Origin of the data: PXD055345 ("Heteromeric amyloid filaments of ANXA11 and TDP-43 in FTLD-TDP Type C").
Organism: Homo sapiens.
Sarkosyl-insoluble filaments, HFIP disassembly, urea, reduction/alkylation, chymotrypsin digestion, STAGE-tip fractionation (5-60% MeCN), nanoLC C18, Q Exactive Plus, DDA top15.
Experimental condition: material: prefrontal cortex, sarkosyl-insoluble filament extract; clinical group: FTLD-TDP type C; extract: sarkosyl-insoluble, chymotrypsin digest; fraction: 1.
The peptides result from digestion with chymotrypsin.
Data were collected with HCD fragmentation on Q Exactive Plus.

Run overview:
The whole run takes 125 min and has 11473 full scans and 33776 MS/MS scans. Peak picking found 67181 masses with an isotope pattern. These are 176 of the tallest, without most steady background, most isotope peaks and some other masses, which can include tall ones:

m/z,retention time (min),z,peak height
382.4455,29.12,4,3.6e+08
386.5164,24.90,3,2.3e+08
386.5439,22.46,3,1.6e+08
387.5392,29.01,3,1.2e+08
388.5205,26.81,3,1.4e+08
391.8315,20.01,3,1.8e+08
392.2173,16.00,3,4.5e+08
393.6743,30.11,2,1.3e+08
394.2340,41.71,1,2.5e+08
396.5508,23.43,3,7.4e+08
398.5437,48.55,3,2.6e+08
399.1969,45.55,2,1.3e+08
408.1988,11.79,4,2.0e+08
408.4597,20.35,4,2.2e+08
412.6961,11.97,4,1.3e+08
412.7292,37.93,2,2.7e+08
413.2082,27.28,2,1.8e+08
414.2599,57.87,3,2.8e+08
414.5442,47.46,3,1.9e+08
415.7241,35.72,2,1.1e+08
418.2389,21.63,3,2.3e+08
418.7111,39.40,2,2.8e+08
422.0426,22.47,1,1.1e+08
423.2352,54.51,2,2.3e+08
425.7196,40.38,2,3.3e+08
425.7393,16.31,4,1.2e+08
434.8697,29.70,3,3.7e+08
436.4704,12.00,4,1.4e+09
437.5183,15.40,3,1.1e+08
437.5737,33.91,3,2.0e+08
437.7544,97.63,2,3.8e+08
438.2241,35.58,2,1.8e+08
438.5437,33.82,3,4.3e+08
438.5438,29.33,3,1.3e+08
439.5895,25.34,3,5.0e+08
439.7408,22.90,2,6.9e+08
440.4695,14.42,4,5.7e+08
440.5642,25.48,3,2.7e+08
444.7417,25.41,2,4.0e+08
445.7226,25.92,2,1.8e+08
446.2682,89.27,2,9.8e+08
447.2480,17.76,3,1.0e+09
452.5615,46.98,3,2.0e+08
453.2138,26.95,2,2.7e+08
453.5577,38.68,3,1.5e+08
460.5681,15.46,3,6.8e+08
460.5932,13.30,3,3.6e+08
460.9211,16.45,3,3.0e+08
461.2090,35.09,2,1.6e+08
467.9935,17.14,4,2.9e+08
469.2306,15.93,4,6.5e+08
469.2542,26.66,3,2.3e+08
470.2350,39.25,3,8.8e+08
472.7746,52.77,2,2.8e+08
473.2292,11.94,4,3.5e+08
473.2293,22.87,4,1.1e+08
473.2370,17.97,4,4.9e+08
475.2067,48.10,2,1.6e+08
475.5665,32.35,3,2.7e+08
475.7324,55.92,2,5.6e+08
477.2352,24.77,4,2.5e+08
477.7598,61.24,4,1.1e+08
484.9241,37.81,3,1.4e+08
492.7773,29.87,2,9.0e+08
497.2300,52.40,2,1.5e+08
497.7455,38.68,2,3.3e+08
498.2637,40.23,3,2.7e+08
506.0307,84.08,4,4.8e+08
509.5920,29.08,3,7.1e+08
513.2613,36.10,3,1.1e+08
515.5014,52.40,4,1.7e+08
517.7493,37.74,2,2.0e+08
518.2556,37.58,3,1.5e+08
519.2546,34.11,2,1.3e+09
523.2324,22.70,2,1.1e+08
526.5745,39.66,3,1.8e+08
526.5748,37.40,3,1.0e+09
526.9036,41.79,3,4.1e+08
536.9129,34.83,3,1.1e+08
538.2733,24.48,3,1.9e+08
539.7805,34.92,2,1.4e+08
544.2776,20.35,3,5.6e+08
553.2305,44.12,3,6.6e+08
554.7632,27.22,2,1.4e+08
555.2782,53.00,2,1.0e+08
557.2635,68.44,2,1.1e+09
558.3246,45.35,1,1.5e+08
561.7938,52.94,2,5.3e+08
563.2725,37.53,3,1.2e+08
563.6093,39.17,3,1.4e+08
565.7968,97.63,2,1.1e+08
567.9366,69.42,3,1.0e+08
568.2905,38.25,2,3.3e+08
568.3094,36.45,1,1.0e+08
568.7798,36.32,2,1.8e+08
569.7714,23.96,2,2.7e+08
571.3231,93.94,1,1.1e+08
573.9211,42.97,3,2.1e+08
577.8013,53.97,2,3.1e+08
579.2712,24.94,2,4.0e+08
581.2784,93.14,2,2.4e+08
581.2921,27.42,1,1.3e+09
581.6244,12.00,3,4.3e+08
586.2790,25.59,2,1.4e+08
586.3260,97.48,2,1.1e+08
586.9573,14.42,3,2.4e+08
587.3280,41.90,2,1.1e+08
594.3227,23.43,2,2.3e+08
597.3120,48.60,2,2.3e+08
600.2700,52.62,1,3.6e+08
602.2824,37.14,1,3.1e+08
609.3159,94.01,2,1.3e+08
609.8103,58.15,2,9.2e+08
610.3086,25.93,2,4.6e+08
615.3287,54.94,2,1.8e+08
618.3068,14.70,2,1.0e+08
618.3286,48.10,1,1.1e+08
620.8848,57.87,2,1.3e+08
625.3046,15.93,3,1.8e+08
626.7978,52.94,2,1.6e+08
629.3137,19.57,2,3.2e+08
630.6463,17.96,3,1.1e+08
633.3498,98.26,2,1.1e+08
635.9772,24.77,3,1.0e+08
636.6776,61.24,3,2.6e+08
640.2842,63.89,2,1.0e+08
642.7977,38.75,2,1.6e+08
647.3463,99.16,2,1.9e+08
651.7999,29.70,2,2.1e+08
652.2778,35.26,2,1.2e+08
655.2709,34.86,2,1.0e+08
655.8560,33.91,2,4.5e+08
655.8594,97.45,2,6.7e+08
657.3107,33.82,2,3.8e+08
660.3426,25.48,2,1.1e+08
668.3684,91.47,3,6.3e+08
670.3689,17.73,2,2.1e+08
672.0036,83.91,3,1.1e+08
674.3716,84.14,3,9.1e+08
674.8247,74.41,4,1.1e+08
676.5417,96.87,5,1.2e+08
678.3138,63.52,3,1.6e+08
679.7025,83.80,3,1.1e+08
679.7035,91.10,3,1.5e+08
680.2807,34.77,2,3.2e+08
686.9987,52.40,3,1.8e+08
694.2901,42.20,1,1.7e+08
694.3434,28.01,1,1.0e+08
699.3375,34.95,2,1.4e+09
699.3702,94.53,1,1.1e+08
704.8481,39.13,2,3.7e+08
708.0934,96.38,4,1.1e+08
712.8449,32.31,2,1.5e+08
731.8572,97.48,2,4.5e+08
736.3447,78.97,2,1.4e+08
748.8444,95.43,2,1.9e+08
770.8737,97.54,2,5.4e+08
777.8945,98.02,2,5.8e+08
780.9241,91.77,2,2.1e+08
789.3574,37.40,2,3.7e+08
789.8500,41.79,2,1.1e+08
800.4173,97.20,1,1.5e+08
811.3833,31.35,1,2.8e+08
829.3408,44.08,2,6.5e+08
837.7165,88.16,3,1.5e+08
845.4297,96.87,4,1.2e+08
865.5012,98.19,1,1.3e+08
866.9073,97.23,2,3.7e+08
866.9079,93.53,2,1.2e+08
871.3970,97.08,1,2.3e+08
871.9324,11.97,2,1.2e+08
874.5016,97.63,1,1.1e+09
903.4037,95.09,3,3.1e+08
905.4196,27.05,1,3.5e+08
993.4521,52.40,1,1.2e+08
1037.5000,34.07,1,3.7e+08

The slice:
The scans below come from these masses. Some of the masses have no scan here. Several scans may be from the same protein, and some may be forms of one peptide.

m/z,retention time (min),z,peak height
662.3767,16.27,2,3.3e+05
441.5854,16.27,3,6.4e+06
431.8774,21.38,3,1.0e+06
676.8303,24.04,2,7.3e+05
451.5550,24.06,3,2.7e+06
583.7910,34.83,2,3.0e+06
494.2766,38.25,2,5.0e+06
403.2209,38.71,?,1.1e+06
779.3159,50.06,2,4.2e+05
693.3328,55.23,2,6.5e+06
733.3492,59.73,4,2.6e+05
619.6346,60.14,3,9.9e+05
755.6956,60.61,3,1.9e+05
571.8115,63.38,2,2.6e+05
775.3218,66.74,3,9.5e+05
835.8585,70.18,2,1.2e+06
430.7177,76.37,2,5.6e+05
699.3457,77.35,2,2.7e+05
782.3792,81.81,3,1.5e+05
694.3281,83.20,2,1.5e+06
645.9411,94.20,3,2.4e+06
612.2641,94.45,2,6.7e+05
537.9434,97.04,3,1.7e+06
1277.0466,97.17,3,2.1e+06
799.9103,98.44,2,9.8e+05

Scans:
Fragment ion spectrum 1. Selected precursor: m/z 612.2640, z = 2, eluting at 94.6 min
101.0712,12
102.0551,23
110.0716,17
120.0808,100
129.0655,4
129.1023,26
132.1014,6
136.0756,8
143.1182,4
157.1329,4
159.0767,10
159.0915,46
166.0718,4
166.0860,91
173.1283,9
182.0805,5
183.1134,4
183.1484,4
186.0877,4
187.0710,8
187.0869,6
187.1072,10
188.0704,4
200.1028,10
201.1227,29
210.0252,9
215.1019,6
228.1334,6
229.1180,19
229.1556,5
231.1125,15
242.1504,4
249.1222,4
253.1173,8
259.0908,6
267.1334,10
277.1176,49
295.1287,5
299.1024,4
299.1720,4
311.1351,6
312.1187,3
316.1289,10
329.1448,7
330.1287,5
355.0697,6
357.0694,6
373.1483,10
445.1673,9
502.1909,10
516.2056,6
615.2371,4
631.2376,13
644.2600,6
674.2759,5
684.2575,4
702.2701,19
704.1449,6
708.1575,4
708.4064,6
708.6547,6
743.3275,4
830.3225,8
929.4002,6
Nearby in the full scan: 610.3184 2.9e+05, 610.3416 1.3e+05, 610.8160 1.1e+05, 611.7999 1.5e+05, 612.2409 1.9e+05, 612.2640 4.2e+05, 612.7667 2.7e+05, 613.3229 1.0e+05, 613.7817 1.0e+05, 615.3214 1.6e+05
Call: DAWEEAQVEF (99%)
Source protein: Arf-GAP with dual PH domain-containing protein 1 (ADAP1, O75689)
Peak labels:
  120.0808 imm(F)
  166.0860 y1
  277.1176 y2-H2O
  159.0915 imm(W)
  201.1227 internal-VE-CO
  102.0551 imm(E)
  702.2701 b6
  229.1180 internal-VE
  631.2376 b5
  101.0712 imm(Q)
  373.1483 b3
  159.0767 a2
  502.1909 b4
  200.1028 internal-AQ
  316.1289 internal-WE
  445.1673 internal-WEE
  830.3225 b7
  187.0710 b2
  329.1448 internal-EAQ
  311.1351 internal-EAQ-H2O
  228.1334 internal-QV
  929.4002 b8
  259.0908 internal-EE
  516.2056 internal-AWEE
  330.1287 internal-EEA
  295.1287 y2
  674.2759 a6
  299.1720 internal-AQV
  684.2575 b6-H2O
  312.1187 internal-EEA-H2O

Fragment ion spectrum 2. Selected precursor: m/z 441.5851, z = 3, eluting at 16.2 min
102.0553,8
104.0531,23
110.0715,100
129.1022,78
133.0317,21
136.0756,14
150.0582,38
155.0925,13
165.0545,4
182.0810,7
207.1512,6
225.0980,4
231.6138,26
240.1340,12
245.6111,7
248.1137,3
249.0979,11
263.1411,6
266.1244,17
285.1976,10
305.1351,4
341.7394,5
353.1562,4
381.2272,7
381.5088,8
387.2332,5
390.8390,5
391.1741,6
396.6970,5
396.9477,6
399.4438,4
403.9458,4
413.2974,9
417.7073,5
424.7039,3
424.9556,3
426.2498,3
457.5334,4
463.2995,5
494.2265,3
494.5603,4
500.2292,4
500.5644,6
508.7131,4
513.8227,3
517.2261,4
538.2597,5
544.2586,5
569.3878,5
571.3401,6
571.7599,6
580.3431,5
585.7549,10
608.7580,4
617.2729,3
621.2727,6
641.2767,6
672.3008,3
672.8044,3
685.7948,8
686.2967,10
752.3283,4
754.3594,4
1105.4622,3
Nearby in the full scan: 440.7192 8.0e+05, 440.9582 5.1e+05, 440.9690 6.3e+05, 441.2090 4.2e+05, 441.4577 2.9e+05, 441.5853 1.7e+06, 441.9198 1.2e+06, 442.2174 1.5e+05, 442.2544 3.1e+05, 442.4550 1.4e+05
Call: RKGVKIDKTDY (90%)
Source protein: Rho GDP-dissociation inhibitor 1 (ARHGDIA, P52565)
Peak labels:
  136.0756 imm(Y)
  285.1976 b5^2
  182.0810 y1
  571.3401 b10^2
  641.2767 y5
  463.2995 b8^2
  569.3878 b5
  341.7394 b6^2
  754.3594 y6
  513.8227 b9^2

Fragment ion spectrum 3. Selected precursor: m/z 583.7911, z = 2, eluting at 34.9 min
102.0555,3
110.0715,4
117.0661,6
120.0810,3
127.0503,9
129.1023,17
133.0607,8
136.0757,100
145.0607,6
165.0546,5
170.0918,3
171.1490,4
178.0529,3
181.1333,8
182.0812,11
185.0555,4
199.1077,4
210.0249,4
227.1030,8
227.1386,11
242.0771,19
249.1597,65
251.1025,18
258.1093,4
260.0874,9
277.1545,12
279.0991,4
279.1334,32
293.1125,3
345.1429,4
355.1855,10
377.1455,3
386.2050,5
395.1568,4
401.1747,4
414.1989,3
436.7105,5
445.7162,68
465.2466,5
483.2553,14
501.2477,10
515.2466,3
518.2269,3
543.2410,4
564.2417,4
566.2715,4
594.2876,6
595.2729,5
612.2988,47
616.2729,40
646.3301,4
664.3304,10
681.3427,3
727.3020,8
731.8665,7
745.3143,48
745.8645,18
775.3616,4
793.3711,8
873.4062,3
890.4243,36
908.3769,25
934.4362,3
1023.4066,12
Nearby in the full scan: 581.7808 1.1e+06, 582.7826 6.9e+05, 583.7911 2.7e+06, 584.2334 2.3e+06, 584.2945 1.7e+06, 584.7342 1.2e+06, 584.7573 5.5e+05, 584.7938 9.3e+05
Call: IYPEKQEPY (99%)
Source protein: Arf-GAP with dual PH domain-containing protein 1 (ADAP1, O75689)
Peak labels:
  136.0757 imm(Y)
  445.7162 y7^2
  249.1597 a2
  612.2988 internal-PEKQE
  890.4243 y7
  279.1334 y2
  483.2553 internal-PEKQ
  277.1545 b2
  182.0812 y1
  664.3304 y5
  227.1030 internal-PE
  793.3711 y6
  436.7105 y7-H2O^2
  386.2050 internal-EKQ
  775.3616 y6-H2O
  199.1077 internal-PE-CO
  258.1093 internal-QE
  102.0555 imm(E)
  518.2269 y4-H2O
  873.4062 y7-NH3
  515.2466 internal-EKQE
Likely interfering peptide: GSDYEDRYY [z=2] - b2 145.0607, b3 260.0874, y2 345.1429, y3 501.2477, y4 616.2729, y5 745.3143, y6 908.3769, y7 1023.4066

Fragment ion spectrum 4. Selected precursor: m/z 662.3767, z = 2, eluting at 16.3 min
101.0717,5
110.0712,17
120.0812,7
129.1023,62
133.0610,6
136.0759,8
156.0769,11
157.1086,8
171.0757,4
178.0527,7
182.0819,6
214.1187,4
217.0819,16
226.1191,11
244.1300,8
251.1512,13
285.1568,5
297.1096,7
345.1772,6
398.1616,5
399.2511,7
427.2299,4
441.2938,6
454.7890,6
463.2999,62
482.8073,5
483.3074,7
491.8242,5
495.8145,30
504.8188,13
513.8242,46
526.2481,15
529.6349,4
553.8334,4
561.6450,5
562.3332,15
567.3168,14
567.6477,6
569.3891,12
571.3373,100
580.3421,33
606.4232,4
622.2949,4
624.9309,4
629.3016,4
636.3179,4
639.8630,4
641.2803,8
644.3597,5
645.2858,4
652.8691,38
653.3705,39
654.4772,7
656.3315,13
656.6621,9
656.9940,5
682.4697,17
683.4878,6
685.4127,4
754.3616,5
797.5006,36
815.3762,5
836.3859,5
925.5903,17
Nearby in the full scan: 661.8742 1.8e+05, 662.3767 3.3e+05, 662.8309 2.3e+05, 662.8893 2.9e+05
Call: RKGVKIDKTDY selected as M+1 (99%)
Source protein: Rho GDP-dissociation inhibitor 1 (ARHGDIA, P52565)
Peak labels:
  571.3373 b10^2
  463.2999 b8^2
  513.8242 b9^2
  653.3705 precursor-NH3^2
  652.8691 precursor-H2O^2
  797.5006 b7
  925.5903 b8
  682.4697 b6
  217.0819 internal-TD
  526.2481 y4
  562.3332 b10-H2O^2
  504.8188 b9-H2O^2
  569.3891 b5
  136.0759 imm(Y)
  641.2803 y5
  244.1300 internal-DK
  654.4772 a6
  399.2511 b7^2
  297.1096 y2
  345.1772 internal-DKT
  182.0819 y1
  441.2938 b4
  454.7890 b8-NH3^2
  398.1616 y3
  754.3616 y6

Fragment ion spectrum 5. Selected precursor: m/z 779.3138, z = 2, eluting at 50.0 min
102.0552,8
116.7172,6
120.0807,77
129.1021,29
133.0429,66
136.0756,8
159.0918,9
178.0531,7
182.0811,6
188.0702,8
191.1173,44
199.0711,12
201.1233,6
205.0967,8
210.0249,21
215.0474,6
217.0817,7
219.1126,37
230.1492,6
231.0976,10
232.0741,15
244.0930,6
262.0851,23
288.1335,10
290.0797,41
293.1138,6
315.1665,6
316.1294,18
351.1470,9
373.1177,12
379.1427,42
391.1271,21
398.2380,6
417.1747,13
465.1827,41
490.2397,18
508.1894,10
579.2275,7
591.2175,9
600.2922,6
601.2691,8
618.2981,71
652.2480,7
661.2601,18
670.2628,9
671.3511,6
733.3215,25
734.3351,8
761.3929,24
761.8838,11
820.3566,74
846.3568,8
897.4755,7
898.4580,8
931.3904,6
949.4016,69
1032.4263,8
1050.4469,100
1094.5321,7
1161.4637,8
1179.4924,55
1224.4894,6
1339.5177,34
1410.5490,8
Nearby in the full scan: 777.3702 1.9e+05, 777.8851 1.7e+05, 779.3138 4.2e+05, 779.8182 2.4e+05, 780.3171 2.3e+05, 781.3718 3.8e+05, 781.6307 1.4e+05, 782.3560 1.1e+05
Call: FAC[Carbamidomethyl]ETESDQREW (99%)
Source protein: Arf-GAP with dual PH domain-containing protein 1 (ADAP1, O75689)
Peak labels:
  1050.4469 y8
  120.0807 imm(F)
  820.3566 y6
  618.2981 y4
  949.4016 y7
  133.0429 imm(C(cam))
  1179.4924 y9
  191.1173 a2
  379.1427 b3
  290.0797 internal-C[Carbamidomethyl]E
  219.1126 b2
  1339.5177 y10
  733.3215 y5
  262.0851 internal-C[Carbamidomethyl]E-CO
  391.1271 internal-C[Carbamidomethyl]ET
  316.1294 y2-H2O
  661.2601 y10-H2O^2
  490.2397 y3
  232.0741 internal-AC[Carbamidomethyl]
  199.0711 internal-ES-H2O
  373.1177 internal-C[Carbamidomethyl]ET-H2O
  231.0976 internal-ET
  508.1894 b4
  670.2628 y10^2
  351.1470 a3
  591.2175 b5-H2O
  159.0918 imm(W)
  1410.5490 y11
  102.0552 imm(E)
  1032.4263 y8-H2O
  601.2691 y4-NH3
  205.0967 y1
  217.0817 internal-ES
  1224.4894 b10
  931.3904 y7-H2O
  600.2922 y4-H2O
  244.0930 internal-DQ

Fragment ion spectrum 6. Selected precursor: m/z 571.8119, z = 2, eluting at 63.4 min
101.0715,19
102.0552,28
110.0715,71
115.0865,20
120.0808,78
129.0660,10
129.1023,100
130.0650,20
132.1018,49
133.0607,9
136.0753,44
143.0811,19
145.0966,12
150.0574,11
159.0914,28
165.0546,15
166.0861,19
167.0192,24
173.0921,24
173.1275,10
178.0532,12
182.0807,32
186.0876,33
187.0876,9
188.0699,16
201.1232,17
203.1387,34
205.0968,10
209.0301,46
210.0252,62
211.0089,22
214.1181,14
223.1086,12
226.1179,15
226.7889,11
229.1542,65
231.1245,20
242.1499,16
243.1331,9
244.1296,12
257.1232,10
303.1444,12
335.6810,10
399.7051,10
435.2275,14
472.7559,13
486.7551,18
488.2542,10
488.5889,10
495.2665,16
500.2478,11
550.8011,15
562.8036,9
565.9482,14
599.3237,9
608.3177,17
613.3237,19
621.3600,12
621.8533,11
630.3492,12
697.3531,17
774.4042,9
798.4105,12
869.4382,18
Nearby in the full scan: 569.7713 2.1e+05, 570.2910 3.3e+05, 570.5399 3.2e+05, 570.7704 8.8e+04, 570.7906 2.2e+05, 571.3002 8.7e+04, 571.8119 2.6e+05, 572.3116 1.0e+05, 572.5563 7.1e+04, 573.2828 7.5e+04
Call: TAAAQGIGQAAAL (99%)
Source protein: Dehydrogenase/reductase SDR family member 6 (BDH2, Q9BUT1)
Peak labels:
  132.1018 y1
  203.1387 y2
  173.0921 b2
  101.0715 imm(Q)
  613.3237 b7
  869.4382 b10
  226.1179 b3-H2O
  244.1296 b3
  145.0966 a2
  798.4105 b9
  500.2478 b6
  562.8036 precursor-H2O^2

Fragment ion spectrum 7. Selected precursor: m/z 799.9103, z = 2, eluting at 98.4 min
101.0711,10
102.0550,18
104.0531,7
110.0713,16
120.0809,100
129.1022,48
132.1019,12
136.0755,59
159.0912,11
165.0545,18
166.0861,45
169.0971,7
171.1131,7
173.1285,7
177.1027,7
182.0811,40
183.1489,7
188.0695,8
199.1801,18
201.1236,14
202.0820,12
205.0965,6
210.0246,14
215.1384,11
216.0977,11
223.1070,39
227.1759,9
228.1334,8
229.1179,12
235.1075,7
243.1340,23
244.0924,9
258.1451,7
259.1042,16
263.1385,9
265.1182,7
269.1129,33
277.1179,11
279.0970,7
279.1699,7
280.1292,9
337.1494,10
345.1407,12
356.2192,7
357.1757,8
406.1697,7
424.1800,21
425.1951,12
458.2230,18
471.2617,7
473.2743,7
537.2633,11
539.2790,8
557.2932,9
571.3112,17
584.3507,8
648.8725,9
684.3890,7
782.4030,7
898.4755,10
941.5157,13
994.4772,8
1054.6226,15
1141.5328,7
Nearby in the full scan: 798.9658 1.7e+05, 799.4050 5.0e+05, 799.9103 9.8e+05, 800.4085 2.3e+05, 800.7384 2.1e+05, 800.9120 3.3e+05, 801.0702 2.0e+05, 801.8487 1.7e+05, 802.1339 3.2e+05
Call: LITNEIVDYISGGGF selected as M+1 (99%)
Source protein: Tripeptidyl-peptidase 1 (TPP1, O14773)
Peak labels:
  120.0809 imm(F)
  136.0755 imm(Y)
  166.0861 y1
  223.1070 y2
  424.1800 y5
  458.2230 internal-ITNE
  102.0550 imm(E)
  199.1801 a2
  571.3112 b5
  259.1042 internal-SGGG
  202.0820 internal-SGG
  345.1407 internal-TNE
  537.2633 y6
  337.1494 y4
  898.4755 b8
  280.1292 y3
  227.1759 b2
  357.1757 internal-NEI
  684.3890 b6
  406.1697 y5-H2O
  258.1451 internal-ISG
  205.0965 y2-H2O

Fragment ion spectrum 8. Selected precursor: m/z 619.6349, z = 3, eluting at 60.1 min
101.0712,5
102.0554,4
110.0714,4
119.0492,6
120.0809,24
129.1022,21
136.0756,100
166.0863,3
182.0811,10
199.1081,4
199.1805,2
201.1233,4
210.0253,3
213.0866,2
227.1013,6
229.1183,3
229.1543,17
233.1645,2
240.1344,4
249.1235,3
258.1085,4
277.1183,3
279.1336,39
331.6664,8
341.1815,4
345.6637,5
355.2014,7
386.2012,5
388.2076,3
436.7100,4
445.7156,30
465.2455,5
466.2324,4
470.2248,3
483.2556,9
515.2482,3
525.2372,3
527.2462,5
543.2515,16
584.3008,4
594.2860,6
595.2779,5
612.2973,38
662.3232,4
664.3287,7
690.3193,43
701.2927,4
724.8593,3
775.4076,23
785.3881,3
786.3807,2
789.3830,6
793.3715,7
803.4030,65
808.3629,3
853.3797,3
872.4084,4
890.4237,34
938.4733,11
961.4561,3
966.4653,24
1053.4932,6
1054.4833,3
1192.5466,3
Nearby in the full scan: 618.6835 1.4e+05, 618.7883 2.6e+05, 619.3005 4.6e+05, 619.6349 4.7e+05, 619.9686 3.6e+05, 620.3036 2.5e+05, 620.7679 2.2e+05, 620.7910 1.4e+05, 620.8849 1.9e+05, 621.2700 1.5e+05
Call: ERQEFIYPEKQEPY selected as M+1 (99%)
Source protein: Arf-GAP with dual PH domain-containing protein 1 (ADAP1, O75689)
Peak labels:
  136.0756 imm(Y)
  803.4030 b6
  690.3193 b5
  279.1336 y2
  612.2973 internal-PEKQE
  890.4237 y7
  445.7156 y7^2
  120.0809 imm(F)
  966.4653 b7
  775.4076 a6
  543.2515 b4
  938.4733 a7
  182.0811 y1
  483.2556 internal-PEKQ
  664.3287 y5
  793.3715 y6
  789.3830 b12^2
  1053.4932 y8
  227.1013 internal-PE
  101.0712 imm(Q)
  527.2462 y8^2
  386.2012 internal-EKQ
  345.6637 b5^2
  662.3232 a5
  258.1085 internal-QE
  102.0554 a1
  199.1081 internal-PE-CO
  436.7100 y7-H2O^2
  872.4084 y7-H2O
  249.1235 internal-EF-CO
  525.2372 b4-H2O
  785.3881 b6-H2O
  724.8593 b11^2
  515.2482 internal-EKQE
  277.1183 internal-EF
  786.3807 b6-NH3

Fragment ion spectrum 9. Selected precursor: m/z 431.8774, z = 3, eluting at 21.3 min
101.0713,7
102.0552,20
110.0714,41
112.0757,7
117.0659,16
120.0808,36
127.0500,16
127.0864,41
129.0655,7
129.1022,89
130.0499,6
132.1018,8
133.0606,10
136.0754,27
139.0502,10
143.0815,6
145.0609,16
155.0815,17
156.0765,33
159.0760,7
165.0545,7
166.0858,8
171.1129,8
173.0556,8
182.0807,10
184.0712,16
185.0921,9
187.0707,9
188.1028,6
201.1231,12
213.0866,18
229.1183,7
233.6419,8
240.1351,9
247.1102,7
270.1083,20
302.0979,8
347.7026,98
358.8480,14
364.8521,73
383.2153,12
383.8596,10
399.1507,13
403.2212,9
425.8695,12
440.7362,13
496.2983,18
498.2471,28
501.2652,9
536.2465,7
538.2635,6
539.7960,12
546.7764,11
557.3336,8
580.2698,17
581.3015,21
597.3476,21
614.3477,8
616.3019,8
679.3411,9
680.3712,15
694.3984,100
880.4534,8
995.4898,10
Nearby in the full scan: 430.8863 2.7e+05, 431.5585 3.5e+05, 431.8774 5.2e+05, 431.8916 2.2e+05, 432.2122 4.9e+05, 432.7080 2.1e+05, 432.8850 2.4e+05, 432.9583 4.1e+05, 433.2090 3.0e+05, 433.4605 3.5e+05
Call: GSGPDGEPTIRAH (99%)
Source protein: Protein kinase C gamma type (PRKCG, P05129)
Peak labels:
  694.3984 y6
  347.7026 y6^2
  364.8521 y10^3
  127.0864 internal-GP-CO
  110.0714 imm(H)
  156.0765 y1
  498.2471 y9^2
  597.3476 y5
  270.1083 internal-GPD
  102.0552 imm(E)
  496.2983 y4
  213.0866 internal-PD
  155.0815 internal-GP
  127.0500 b2-H2O
  184.0712 b3-H2O
  145.0609 b2
  117.0659 a2
  440.7362 y8^2
  399.1507 internal-PDGE
  425.8695 precursor-H2O^3
  383.2153 y3
  546.7764 y10^2
  995.4898 y9
  383.8596 y11^3
  187.0707 internal-GE
  403.2212 y7-H2O^2
  185.0921 internal-PD-CO
  173.0556 internal-DG
  302.0979 internal-DGE
  880.4534 y8
  159.0760 internal-GE-CO
  538.2635 y10-NH3^2

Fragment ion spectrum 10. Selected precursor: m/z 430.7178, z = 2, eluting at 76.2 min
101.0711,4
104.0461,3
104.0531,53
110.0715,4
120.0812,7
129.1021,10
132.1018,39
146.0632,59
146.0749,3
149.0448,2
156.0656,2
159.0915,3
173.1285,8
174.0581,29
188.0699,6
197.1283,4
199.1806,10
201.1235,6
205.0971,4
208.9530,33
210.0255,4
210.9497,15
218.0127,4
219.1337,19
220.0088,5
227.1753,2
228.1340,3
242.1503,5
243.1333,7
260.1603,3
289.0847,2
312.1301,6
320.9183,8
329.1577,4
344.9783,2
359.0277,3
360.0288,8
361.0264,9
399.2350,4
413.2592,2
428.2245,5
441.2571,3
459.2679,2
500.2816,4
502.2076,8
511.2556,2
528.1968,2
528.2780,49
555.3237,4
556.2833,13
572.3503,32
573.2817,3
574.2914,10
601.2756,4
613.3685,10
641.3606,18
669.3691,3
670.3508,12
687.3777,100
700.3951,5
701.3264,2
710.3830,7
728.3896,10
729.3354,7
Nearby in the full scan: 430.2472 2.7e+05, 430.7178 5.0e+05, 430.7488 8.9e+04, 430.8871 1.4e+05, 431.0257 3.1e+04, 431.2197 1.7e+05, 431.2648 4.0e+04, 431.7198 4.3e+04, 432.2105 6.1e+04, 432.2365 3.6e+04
Call: [Acetyl]-MDGRVQL (98%)
Source protein: Retrotransposon Gag-like protein 8A (RTL8A, Q9BWD3) (or a close relative)
Peak labels:
  687.3777 y6
  146.0632 a1
  104.0531 imm(M)
  132.1018 y1
  572.3503 y5
  174.0581 b1
  670.3508 y6-NH3
  502.2076 b4
  729.3354 b6
  243.1333 y2-NH3
  242.1503 y2-H2O
  428.2245 internal-DGRV
  329.1577 internal-DGR
  555.3237 y5-NH3
  601.2756 b5
  101.0711 imm(Q)
  228.1340 internal-VQ
  441.2571 internal-GRVQ
  669.3691 y6-H2O
  573.2817 a5
  260.1603 y2
  289.0847 b2

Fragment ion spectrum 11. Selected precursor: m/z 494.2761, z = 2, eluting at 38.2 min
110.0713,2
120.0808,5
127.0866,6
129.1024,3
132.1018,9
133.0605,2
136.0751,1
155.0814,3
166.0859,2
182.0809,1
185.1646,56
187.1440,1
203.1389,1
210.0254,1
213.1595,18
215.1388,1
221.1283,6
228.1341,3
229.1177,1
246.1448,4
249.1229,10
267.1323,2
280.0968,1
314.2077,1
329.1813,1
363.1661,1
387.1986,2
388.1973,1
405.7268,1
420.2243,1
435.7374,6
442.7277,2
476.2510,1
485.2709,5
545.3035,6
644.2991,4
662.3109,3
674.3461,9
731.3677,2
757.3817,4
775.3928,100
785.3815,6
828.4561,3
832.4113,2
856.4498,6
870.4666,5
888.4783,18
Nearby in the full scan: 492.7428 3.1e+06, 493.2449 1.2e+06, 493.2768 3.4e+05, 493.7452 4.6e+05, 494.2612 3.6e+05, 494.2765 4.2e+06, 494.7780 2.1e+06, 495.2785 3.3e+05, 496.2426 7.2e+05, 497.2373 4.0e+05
Call: VLTEREGAL (99%)
Source protein: Arf-GAP with dual PH domain-containing protein 1 (ADAP1, O75689)
Peak labels:
  775.3928 y7
  185.1646 a2
  213.1595 b2
  888.4783 y8
  132.1018 y1
  674.3461 y6
  545.3035 y5
  435.7374 y8-H2O^2
  856.4498 b8
  870.4666 y8-H2O
  485.2709 precursor-H2O^2
  757.3817 y7-H2O
  828.4561 a8
  387.1986 internal-TER
  203.1389 y2
  215.1388 internal-LT
  187.1440 internal-LT-CO
  314.2077 b3
  388.1973 y7^2

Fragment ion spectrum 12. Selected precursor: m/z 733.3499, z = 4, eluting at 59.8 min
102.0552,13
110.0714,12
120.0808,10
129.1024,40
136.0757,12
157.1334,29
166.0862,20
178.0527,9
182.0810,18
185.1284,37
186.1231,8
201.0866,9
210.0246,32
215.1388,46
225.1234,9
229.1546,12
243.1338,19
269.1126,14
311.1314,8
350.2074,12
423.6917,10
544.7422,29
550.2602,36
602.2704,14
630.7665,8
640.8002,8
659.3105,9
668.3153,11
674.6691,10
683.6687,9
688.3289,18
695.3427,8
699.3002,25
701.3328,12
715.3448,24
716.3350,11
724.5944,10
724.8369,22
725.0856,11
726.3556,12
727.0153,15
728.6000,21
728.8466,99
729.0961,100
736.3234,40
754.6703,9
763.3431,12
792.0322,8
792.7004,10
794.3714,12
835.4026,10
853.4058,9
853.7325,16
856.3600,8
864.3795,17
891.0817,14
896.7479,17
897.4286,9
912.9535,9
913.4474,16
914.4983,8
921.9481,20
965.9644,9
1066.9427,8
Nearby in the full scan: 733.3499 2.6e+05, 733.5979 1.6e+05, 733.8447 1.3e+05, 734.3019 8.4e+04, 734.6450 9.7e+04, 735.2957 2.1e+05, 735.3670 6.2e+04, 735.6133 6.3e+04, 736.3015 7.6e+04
Call: no confident match

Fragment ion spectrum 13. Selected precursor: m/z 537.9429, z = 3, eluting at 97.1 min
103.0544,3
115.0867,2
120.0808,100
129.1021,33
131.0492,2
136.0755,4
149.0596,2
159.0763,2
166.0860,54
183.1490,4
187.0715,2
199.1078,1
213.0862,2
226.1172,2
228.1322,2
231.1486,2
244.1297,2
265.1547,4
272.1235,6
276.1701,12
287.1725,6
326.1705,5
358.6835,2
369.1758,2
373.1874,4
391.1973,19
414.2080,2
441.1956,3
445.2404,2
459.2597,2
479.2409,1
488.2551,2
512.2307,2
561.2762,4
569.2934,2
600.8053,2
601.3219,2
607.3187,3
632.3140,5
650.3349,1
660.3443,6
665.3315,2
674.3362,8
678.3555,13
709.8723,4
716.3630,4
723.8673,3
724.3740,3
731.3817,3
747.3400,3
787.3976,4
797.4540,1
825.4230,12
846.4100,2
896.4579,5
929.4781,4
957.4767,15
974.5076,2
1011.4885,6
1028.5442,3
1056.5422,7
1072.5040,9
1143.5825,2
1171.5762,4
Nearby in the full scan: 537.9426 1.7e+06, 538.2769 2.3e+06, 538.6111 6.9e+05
Call: FKDPLDAFARGEVF (99%)
Source protein: Arf-GAP with dual PH domain-containing protein 1 (ADAP1, O75689)
Peak labels:
  120.0808 imm(F)
  166.0860 y1
  391.1973 b3
  678.3555 y6
  276.1701 b2
  825.4230 y7
  674.3362 b12^2
  1011.4885 y9
  660.3443 y6-H2O
  326.1705 internal-DPL
  896.4579 y8
  716.3630 b6
  373.1874 b3-H2O
  787.3976 b7
  265.1547 y2
  724.3740 b13^2 M+1
  723.8673 b13^2
  441.1956 internal-DPLD
  607.3187 y5
  414.2080 internal-ARGE
  358.6835 b6^2
  244.1297 internal-KD
  600.8053 b11-H2O^2
  187.0715 internal-DA
  665.3315 b12-H2O^2
  213.0862 internal-DP
  1143.5825 b10-H2O
  159.0763 internal-DA-CO

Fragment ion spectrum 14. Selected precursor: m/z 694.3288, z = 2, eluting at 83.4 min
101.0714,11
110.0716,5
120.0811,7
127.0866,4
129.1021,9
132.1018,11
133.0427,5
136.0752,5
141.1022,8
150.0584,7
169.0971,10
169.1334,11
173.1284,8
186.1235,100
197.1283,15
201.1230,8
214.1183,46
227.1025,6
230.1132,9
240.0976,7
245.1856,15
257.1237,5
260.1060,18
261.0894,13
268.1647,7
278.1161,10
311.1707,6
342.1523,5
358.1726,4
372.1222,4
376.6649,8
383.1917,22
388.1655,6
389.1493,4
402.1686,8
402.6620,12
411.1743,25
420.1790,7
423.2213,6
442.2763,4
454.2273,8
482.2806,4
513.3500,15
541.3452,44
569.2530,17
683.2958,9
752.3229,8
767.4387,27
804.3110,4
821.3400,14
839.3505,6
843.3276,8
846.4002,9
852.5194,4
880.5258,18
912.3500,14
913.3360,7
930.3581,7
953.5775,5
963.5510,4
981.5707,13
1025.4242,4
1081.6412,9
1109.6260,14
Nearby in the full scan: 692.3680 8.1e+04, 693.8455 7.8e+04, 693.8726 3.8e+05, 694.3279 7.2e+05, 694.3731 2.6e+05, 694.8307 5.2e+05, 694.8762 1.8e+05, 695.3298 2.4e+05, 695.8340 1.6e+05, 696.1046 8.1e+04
Call: NVPVADADNC[Carbamidomethyl]SLL (90%)
Source protein: Protein kinase C gamma type (PRKCG, P05129)
Peak labels:
  186.1235 a2
  214.1183 b2
  383.1917 internal-PVAD
  569.2530 internal-PVADAD
  245.1856 y2
  132.1018 y1
  454.2273 internal-PVADA
  268.1647 internal-PVA
  311.1707 b3
  133.0427 imm(C(cam))

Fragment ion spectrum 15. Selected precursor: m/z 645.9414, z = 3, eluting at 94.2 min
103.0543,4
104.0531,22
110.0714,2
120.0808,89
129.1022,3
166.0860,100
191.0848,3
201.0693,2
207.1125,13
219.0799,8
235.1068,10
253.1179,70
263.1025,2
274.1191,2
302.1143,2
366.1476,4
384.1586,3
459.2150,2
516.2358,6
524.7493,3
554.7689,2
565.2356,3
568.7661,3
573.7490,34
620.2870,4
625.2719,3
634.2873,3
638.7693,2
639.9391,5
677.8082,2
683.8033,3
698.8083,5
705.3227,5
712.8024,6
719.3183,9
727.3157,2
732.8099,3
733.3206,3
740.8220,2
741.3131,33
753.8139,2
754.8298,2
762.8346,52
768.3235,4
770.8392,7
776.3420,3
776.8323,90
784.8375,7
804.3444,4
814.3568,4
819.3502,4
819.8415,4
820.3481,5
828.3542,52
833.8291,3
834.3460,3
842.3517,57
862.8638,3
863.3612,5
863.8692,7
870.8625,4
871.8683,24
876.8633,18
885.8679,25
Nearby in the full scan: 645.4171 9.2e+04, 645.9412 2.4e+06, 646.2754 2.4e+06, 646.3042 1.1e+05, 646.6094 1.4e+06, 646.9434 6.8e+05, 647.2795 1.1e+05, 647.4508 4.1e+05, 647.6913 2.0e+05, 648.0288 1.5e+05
Call: DWDRTSRNDFMGAMSF (99%)
Source protein: Protein kinase C gamma type (PRKCG, P05129)
Peak labels:
  166.0860 y1
  776.8323 b13^2
  120.0808 imm(F)
  253.1179 y2
  842.3517 b14^2
  573.7490 b9^2
  741.3131 b12^2
  885.8679 b15^2
  104.0531 imm(M)
  876.8633 b15-H2O^2
  235.1068 y2-H2O
  219.0799 internal-MS
  712.8024 b11^2
  516.2358 b8^2
  639.9391 precursor-H2O^3
  366.1476 y3-H2O
  768.3235 b13-NH3^2
  565.2356 b9-NH3^2
  191.0848 internal-MS-CO
  384.1586 y3
  201.0693 internal-MS-H2O
  459.2150 b7^2
  638.7693 b10-NH3^2
  263.1025 internal-DF
  274.1191 a2
  302.1143 b2

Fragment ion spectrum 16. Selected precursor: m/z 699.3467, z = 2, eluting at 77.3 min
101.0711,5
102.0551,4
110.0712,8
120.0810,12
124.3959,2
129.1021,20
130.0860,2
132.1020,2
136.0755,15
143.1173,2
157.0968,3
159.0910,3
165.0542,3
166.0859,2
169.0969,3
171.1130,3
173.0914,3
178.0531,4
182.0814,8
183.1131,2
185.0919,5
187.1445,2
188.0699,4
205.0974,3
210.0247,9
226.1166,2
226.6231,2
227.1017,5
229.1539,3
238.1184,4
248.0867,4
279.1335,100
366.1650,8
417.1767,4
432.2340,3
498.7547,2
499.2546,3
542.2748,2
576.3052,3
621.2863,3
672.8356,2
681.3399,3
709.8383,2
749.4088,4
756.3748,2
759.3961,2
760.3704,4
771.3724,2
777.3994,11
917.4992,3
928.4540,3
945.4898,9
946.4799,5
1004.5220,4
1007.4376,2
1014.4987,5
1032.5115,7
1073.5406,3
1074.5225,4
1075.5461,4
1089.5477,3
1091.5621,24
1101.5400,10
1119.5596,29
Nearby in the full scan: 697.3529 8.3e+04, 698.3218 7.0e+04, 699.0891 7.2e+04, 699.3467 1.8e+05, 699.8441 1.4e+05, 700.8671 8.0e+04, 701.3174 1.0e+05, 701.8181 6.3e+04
Call: QFRPTFPASSPY (99%)
Source protein: Tripeptidyl-peptidase 1 (TPP1, O14773)
Peak labels:
  279.1335 y2
  1119.5596 b10
  1091.5621 a10
  136.0755 imm(Y)
  120.0810 imm(F)
  777.3994 b6
  1101.5400 b10-H2O
  945.4898 b8
  182.0814 y1
  366.1650 y3
  1032.5115 b9
  101.0711 a1
  185.0919 internal-SP
  749.4088 a6
  760.3704 b6-NH3
  1004.5220 a9
  157.0968 internal-SP-CO
  432.2340 b3
  917.4992 a8
  928.4540 b8-NH3
  169.0969 internal-PA
  621.2863 y6
  759.3961 b6-H2O

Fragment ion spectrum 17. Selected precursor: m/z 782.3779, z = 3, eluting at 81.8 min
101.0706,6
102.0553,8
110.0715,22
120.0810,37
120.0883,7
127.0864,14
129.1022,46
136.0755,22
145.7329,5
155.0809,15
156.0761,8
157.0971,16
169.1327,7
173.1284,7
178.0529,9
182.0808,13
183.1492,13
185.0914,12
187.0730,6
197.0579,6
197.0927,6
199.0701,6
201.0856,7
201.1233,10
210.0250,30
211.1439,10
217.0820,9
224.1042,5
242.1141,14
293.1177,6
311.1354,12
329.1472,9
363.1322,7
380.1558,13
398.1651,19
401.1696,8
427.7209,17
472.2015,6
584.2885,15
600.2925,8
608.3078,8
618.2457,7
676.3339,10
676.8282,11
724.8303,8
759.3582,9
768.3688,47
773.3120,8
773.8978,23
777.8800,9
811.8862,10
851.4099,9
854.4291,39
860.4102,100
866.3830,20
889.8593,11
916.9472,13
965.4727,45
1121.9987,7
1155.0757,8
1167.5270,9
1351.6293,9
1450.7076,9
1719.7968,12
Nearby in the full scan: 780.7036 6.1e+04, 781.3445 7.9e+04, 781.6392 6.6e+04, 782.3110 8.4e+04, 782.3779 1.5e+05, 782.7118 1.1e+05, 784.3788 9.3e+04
Call: GPSSSPIPSPSPSPTDPKRC[Carbamidomethyl]FF (99%)
Source protein: Protein kinase C gamma type (PRKCG, P05129)
Peak labels:
  860.4102 y15^2
  768.3688 y13^2
  965.4727 y17^2
  854.4291 y6
  120.0810 imm(F)
  398.1651 b5-H2O
  427.7209 y6^2
  157.0971 internal-PS-CO
  155.0809 b2
  584.2885 y9^2
  127.0864 a2
  242.1141 b3
  183.1492 internal-PI-CO
  916.9472 y16^2
  1719.7968 y15
  311.1354 b4-H2O
  185.0914 internal-PS
  676.3339 y11^2
  811.8862 y14^2
  211.1439 internal-PI
  217.0820 internal-TD
  329.1472 b4
  851.4099 y15-H2O^2
  1351.6293 y11
  759.3582 y13-H2O^2
  608.3078 b7-H2O
  401.1696 internal-SPTD
  199.0701 internal-TD-H2O
  224.1042 b3-H2O

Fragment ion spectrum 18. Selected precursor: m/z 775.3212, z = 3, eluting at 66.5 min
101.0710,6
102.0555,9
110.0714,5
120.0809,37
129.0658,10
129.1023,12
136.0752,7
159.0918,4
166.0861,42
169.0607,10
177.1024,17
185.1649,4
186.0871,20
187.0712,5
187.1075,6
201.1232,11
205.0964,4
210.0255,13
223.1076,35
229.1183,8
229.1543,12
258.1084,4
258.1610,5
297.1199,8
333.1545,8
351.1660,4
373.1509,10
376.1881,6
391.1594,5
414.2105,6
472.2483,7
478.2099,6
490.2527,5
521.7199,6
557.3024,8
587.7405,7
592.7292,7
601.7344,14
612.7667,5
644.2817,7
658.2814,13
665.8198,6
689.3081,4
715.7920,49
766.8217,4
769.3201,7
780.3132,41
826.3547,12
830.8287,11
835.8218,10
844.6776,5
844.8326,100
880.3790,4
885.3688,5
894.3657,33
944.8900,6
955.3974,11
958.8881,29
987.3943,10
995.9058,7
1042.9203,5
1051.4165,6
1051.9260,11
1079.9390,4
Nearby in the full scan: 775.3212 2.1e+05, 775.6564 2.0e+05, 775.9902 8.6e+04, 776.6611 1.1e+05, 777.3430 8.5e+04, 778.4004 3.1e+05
Call: DVTRGC[Carbamidomethyl]HESC[Carbamidomethyl]LDEEVEGQGF (99%)
Source protein: Tripeptidyl-peptidase 1 (TPP1, O14773)
Peak labels:
  844.8326 b14^2
  715.7920 b12^2
  166.0861 y1
  780.3132 b13^2
  120.0809 imm(F)
  223.1076 y2
  894.3657 b15^2
  958.8881 b16^2
  186.0871 internal-GQ
  601.7344 b10^2
  658.2814 b11^2
  826.3547 b7
  201.1232 internal-VT
  955.3974 b8
  1051.9260 b18^2 M+1
  835.8218 b14-H2O^2
  169.0607 internal-EG-H2O
  987.3943 b17^2
  102.0555 imm(E)
  333.1545 y3-H2O
  229.1183 internal-LD
  769.3201 precursor-H2O^3
  592.7292 b10-H2O^2
  995.9058 y17-H2O^2
  472.2483 b4
  1051.4165 b18^2
  521.7199 b9^2
  478.2099 b8^2
  187.1075 a2
  101.0710 imm(Q)
  187.0712 internal-EG
  391.1594 y4-NH3
  885.3688 b15-H2O^2
  110.0714 imm(H)
  1042.9203 b18-NH3^2
  689.3081 b6
  1079.9390 b19^2
  205.0964 y2-H2O
  351.1660 y3

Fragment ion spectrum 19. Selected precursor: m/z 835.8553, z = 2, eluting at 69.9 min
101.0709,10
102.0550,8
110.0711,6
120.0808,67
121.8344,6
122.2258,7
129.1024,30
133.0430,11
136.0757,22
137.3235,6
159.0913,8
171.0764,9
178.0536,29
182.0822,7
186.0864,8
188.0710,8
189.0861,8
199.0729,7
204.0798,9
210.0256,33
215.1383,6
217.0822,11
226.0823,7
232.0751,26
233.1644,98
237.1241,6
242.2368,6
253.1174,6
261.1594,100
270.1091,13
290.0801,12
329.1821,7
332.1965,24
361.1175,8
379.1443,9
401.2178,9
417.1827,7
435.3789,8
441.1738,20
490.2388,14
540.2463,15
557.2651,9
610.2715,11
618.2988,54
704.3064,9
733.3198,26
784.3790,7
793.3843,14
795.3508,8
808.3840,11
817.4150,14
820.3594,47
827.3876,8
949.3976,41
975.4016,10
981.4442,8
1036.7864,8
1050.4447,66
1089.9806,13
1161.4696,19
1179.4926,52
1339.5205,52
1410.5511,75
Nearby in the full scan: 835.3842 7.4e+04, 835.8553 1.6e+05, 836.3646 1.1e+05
Against scan 5, this peptide measures about 113.08 Da heavier. Shared peaks include scan 5's y4, y5, y6, y7, y8, y9, y10 and y11. Shifted by that mass: scan 5's b2 to 332.1965 (b3 here).
Call: LFAC[Carbamidomethyl]ETESDQREW (99%)
Source protein: Arf-GAP with dual PH domain-containing protein 1 (ADAP1, O75689)
Peak labels:
  261.1594 b2
  233.1644 a2
  1410.5511 y11
  120.0808 imm(F)
  1050.4447 y8
  618.2988 y4
  1339.5205 y10
  1179.4926 y9
  820.3594 y6
  949.3976 y7
  232.0751 internal-AC[Carbamidomethyl]
  733.3198 y5
  332.1965 b3
  1161.4696 y9-H2O
  490.2388 y3
  290.0801 internal-C[Carbamidomethyl]E
  217.0822 internal-ES
  133.0430 imm(C(cam))
  101.0709 imm(Q)
  379.1443 internal-FAC[Carbamidomethyl]
  204.0798 internal-AC[Carbamidomethyl]-CO
  704.3064 b6-H2O
  361.1175 internal-AC[Carbamidomethyl]E
  102.0550 imm(E)
  189.0861 internal-ES-CO
  159.0913 imm(W)
  199.0729 internal-ES-H2O

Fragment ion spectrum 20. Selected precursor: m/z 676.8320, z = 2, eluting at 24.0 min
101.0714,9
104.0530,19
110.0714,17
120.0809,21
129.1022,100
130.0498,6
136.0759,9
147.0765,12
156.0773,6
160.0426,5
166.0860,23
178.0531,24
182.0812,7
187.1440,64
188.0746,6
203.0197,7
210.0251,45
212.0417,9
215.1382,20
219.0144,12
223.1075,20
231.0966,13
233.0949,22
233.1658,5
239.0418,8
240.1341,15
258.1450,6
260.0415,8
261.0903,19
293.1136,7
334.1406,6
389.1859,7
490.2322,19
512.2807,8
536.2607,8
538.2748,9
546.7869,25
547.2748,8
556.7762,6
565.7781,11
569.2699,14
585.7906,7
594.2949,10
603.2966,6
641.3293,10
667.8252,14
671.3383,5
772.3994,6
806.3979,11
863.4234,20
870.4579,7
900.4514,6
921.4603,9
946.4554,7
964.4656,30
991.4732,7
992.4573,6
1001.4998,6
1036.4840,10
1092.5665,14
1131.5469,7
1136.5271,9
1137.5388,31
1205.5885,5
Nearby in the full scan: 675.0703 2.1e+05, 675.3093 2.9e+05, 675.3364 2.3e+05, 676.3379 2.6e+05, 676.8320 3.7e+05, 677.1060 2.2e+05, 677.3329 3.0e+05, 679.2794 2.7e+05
Call: MEKTGPKQTEGF (99%)
Source protein: Arf-GAP with dual PH domain-containing protein 1 (ADAP1, O75689)
Peak labels:
  964.4656 y9
  546.7869 y10^2
  166.0860 y1
  233.0949 a2
  120.0809 imm(F)
  863.4234 y8
  223.1075 y2
  104.0530 imm(M)
  490.2322 b4
  261.0903 b2
  1092.5665 y10
  667.8252 precursor-H2O^2
  565.7781 b10^2
  806.3979 y7
  594.2949 b11^2
  101.0714 imm(Q)
  538.2748 y10-NH3^2
  389.1859 b3
  946.4554 y9-H2O
  1001.4998 b9
  334.1406 y3-H2O
  556.7762 b10-H2O^2
  772.3994 b7
  900.4514 b8

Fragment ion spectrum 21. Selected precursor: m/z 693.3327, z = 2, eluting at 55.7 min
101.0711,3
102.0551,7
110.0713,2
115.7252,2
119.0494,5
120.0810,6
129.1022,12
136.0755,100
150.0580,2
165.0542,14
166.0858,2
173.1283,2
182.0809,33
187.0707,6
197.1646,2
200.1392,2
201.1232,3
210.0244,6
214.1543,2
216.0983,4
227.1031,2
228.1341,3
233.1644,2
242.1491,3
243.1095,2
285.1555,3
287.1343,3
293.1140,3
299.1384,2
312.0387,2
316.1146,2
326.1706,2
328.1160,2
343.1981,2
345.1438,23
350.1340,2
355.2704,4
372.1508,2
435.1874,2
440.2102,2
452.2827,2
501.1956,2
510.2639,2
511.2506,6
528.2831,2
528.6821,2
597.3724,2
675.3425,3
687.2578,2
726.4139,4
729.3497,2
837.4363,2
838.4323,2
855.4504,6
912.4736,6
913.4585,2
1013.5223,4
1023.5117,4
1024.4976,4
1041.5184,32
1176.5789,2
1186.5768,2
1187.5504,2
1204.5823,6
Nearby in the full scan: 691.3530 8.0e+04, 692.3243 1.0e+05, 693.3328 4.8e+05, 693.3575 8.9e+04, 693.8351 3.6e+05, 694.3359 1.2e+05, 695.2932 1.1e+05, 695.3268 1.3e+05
Call: KLLNQEEGEYY (99%)
Source protein: Protein kinase C gamma type (PRKCG, P05129) (or a close relative)
Peak labels:
  136.0755 imm(Y)
  182.0809 y1
  1041.5184 b9
  345.1438 y2
  102.0551 imm(E)
  855.4504 b7
  1204.5823 b10
  912.4736 b8
  187.0707 internal-EG
  1024.4976 b9-NH3
  355.2704 b3
  1023.5117 b9-H2O
  1013.5223 a9
  726.4139 b6
  228.1341 internal-LN
  101.0711 imm(Q)
  293.1140 internal-EY
  452.2827 b4-NH3
  350.1340 internal-GEY
  838.4323 b7-NH3
  372.1508 internal-NQE
  316.1146 internal-EEG
  1186.5768 b10-H2O
  1187.5504 b10-NH3
  597.3724 b5
  243.1095 internal-NQ
  501.1956 internal-NQEE
  200.1392 internal-LN-CO

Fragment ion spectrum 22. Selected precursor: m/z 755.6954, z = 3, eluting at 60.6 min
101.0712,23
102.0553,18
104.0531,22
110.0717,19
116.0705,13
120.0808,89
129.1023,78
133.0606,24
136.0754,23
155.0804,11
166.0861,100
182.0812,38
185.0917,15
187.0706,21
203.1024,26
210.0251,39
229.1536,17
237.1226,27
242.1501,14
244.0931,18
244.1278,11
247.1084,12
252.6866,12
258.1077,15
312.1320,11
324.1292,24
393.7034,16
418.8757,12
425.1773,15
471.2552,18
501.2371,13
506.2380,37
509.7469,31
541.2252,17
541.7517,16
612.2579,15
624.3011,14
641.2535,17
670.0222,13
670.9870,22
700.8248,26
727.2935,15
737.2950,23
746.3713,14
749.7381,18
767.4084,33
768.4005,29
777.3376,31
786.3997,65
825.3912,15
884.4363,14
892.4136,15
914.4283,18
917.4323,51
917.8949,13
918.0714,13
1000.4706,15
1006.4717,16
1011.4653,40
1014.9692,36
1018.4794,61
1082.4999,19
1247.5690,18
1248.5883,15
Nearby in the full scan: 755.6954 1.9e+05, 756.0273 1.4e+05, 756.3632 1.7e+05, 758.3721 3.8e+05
Call: KLEATQDMTPSSKAPQEADAF (90%)
Source protein: Microtubule-associated protein 2 (MAP2, P11137)
Peak labels:
  166.0861 y1
  120.0808 imm(F)
  786.3997 b7
  1018.4794 b9
  917.4323 b8
  1014.9692 b19^2
  777.3376 y7
  509.7469 b9^2
  768.4005 b7-H2O
  237.1226 y2
  101.0712 imm(Q)
  104.0531 imm(M)
  102.0553 imm(E)
  471.2552 internal-PSSKA
  1247.5690 y12
  541.2252 internal-PQEAD
  393.7034 b7^2
  1006.4717 b19-NH3^2
  258.1077 internal-ADA
  1000.4706 b9-H2O
  612.2579 internal-PQEADA
  624.3011 y12^2
  501.2371 b9-NH3^2

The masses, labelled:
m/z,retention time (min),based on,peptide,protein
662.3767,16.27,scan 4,RKGVKIDKTDY selected as M+1,ARHGDIA
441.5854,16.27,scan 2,RKGVKIDKTDY,ARHGDIA
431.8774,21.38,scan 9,GSGPDGEPTIRAH,PRKCG
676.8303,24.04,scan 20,MEKTGPKQTEGF,ADAP1
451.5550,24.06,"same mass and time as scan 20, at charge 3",MEKTGPKQTEGF,ADAP1
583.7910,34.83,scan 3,IYPEKQEPY,ADAP1
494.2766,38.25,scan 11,VLTEREGAL,ADAP1
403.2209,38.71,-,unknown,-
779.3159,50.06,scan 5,FAC[Carbamidomethyl]ETESDQREW,ADAP1
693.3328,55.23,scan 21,KLLNQEEGEYY,PRKCG (or a close relative)
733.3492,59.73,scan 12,unknown,-
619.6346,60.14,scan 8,ERQEFIYPEKQEPY selected as M+1,ADAP1
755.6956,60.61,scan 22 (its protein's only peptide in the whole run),KLEATQDMTPSSKAPQEADAF,MAP2 (rests on one peptide)
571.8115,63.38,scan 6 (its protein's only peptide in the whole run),TAAAQGIGQAAAL,BDH2 (rests on one peptide)
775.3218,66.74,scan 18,DVTRGC[Carbamidomethyl]HESC[Carbamidomethyl]LDEEVEGQGF,TPP1
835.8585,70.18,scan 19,LFAC[Carbamidomethyl]ETESDQREW,ADAP1
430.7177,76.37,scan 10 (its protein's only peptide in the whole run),[Acetyl]-MDGRVQL,RTL8A (or a close relative) (rests on one peptide)
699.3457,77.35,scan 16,QFRPTFPASSPY,TPP1
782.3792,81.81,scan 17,GPSSSPIPSPSPSPTDPKRC[Carbamidomethyl]FF,PRKCG
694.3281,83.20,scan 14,NVPVADADNC[Carbamidomethyl]SLL,PRKCG
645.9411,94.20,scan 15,DWDRTSRNDFMGAMSF,PRKCG
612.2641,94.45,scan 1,DAWEEAQVEF,ADAP1
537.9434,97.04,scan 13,FKDPLDAFARGEVF,ADAP1
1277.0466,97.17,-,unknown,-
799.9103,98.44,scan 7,LITNEIVDYISGGGF selected as M+1,TPP1

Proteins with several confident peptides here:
- Scans 1, 3, 5, 8, 11, 13, 19 and 20: 8 peptides of Arf-GAP with dual PH domain-containing protein 1 (ADAP1, O75689). These scans cover residues 63-72, 114-127, 152-160, 259-270, 285-298 and 335-347 of its 374 residues.
- Scans 7, 16 and 18: 3 peptides of Tripeptidyl-peptidase 1 (TPP1, O14773). These scans cover residues 373-384, 398-412 and 517-536 of its 563 residues.
- Scans 9, 14, 15, 17 and 21: 5 peptides of Protein kinase C gamma type (PRKCG, P05129). These scans cover residues 246-261, 276-299, 318-339 and 599-611 of its 697 residues. 1 of the peptides could also come from a close relative.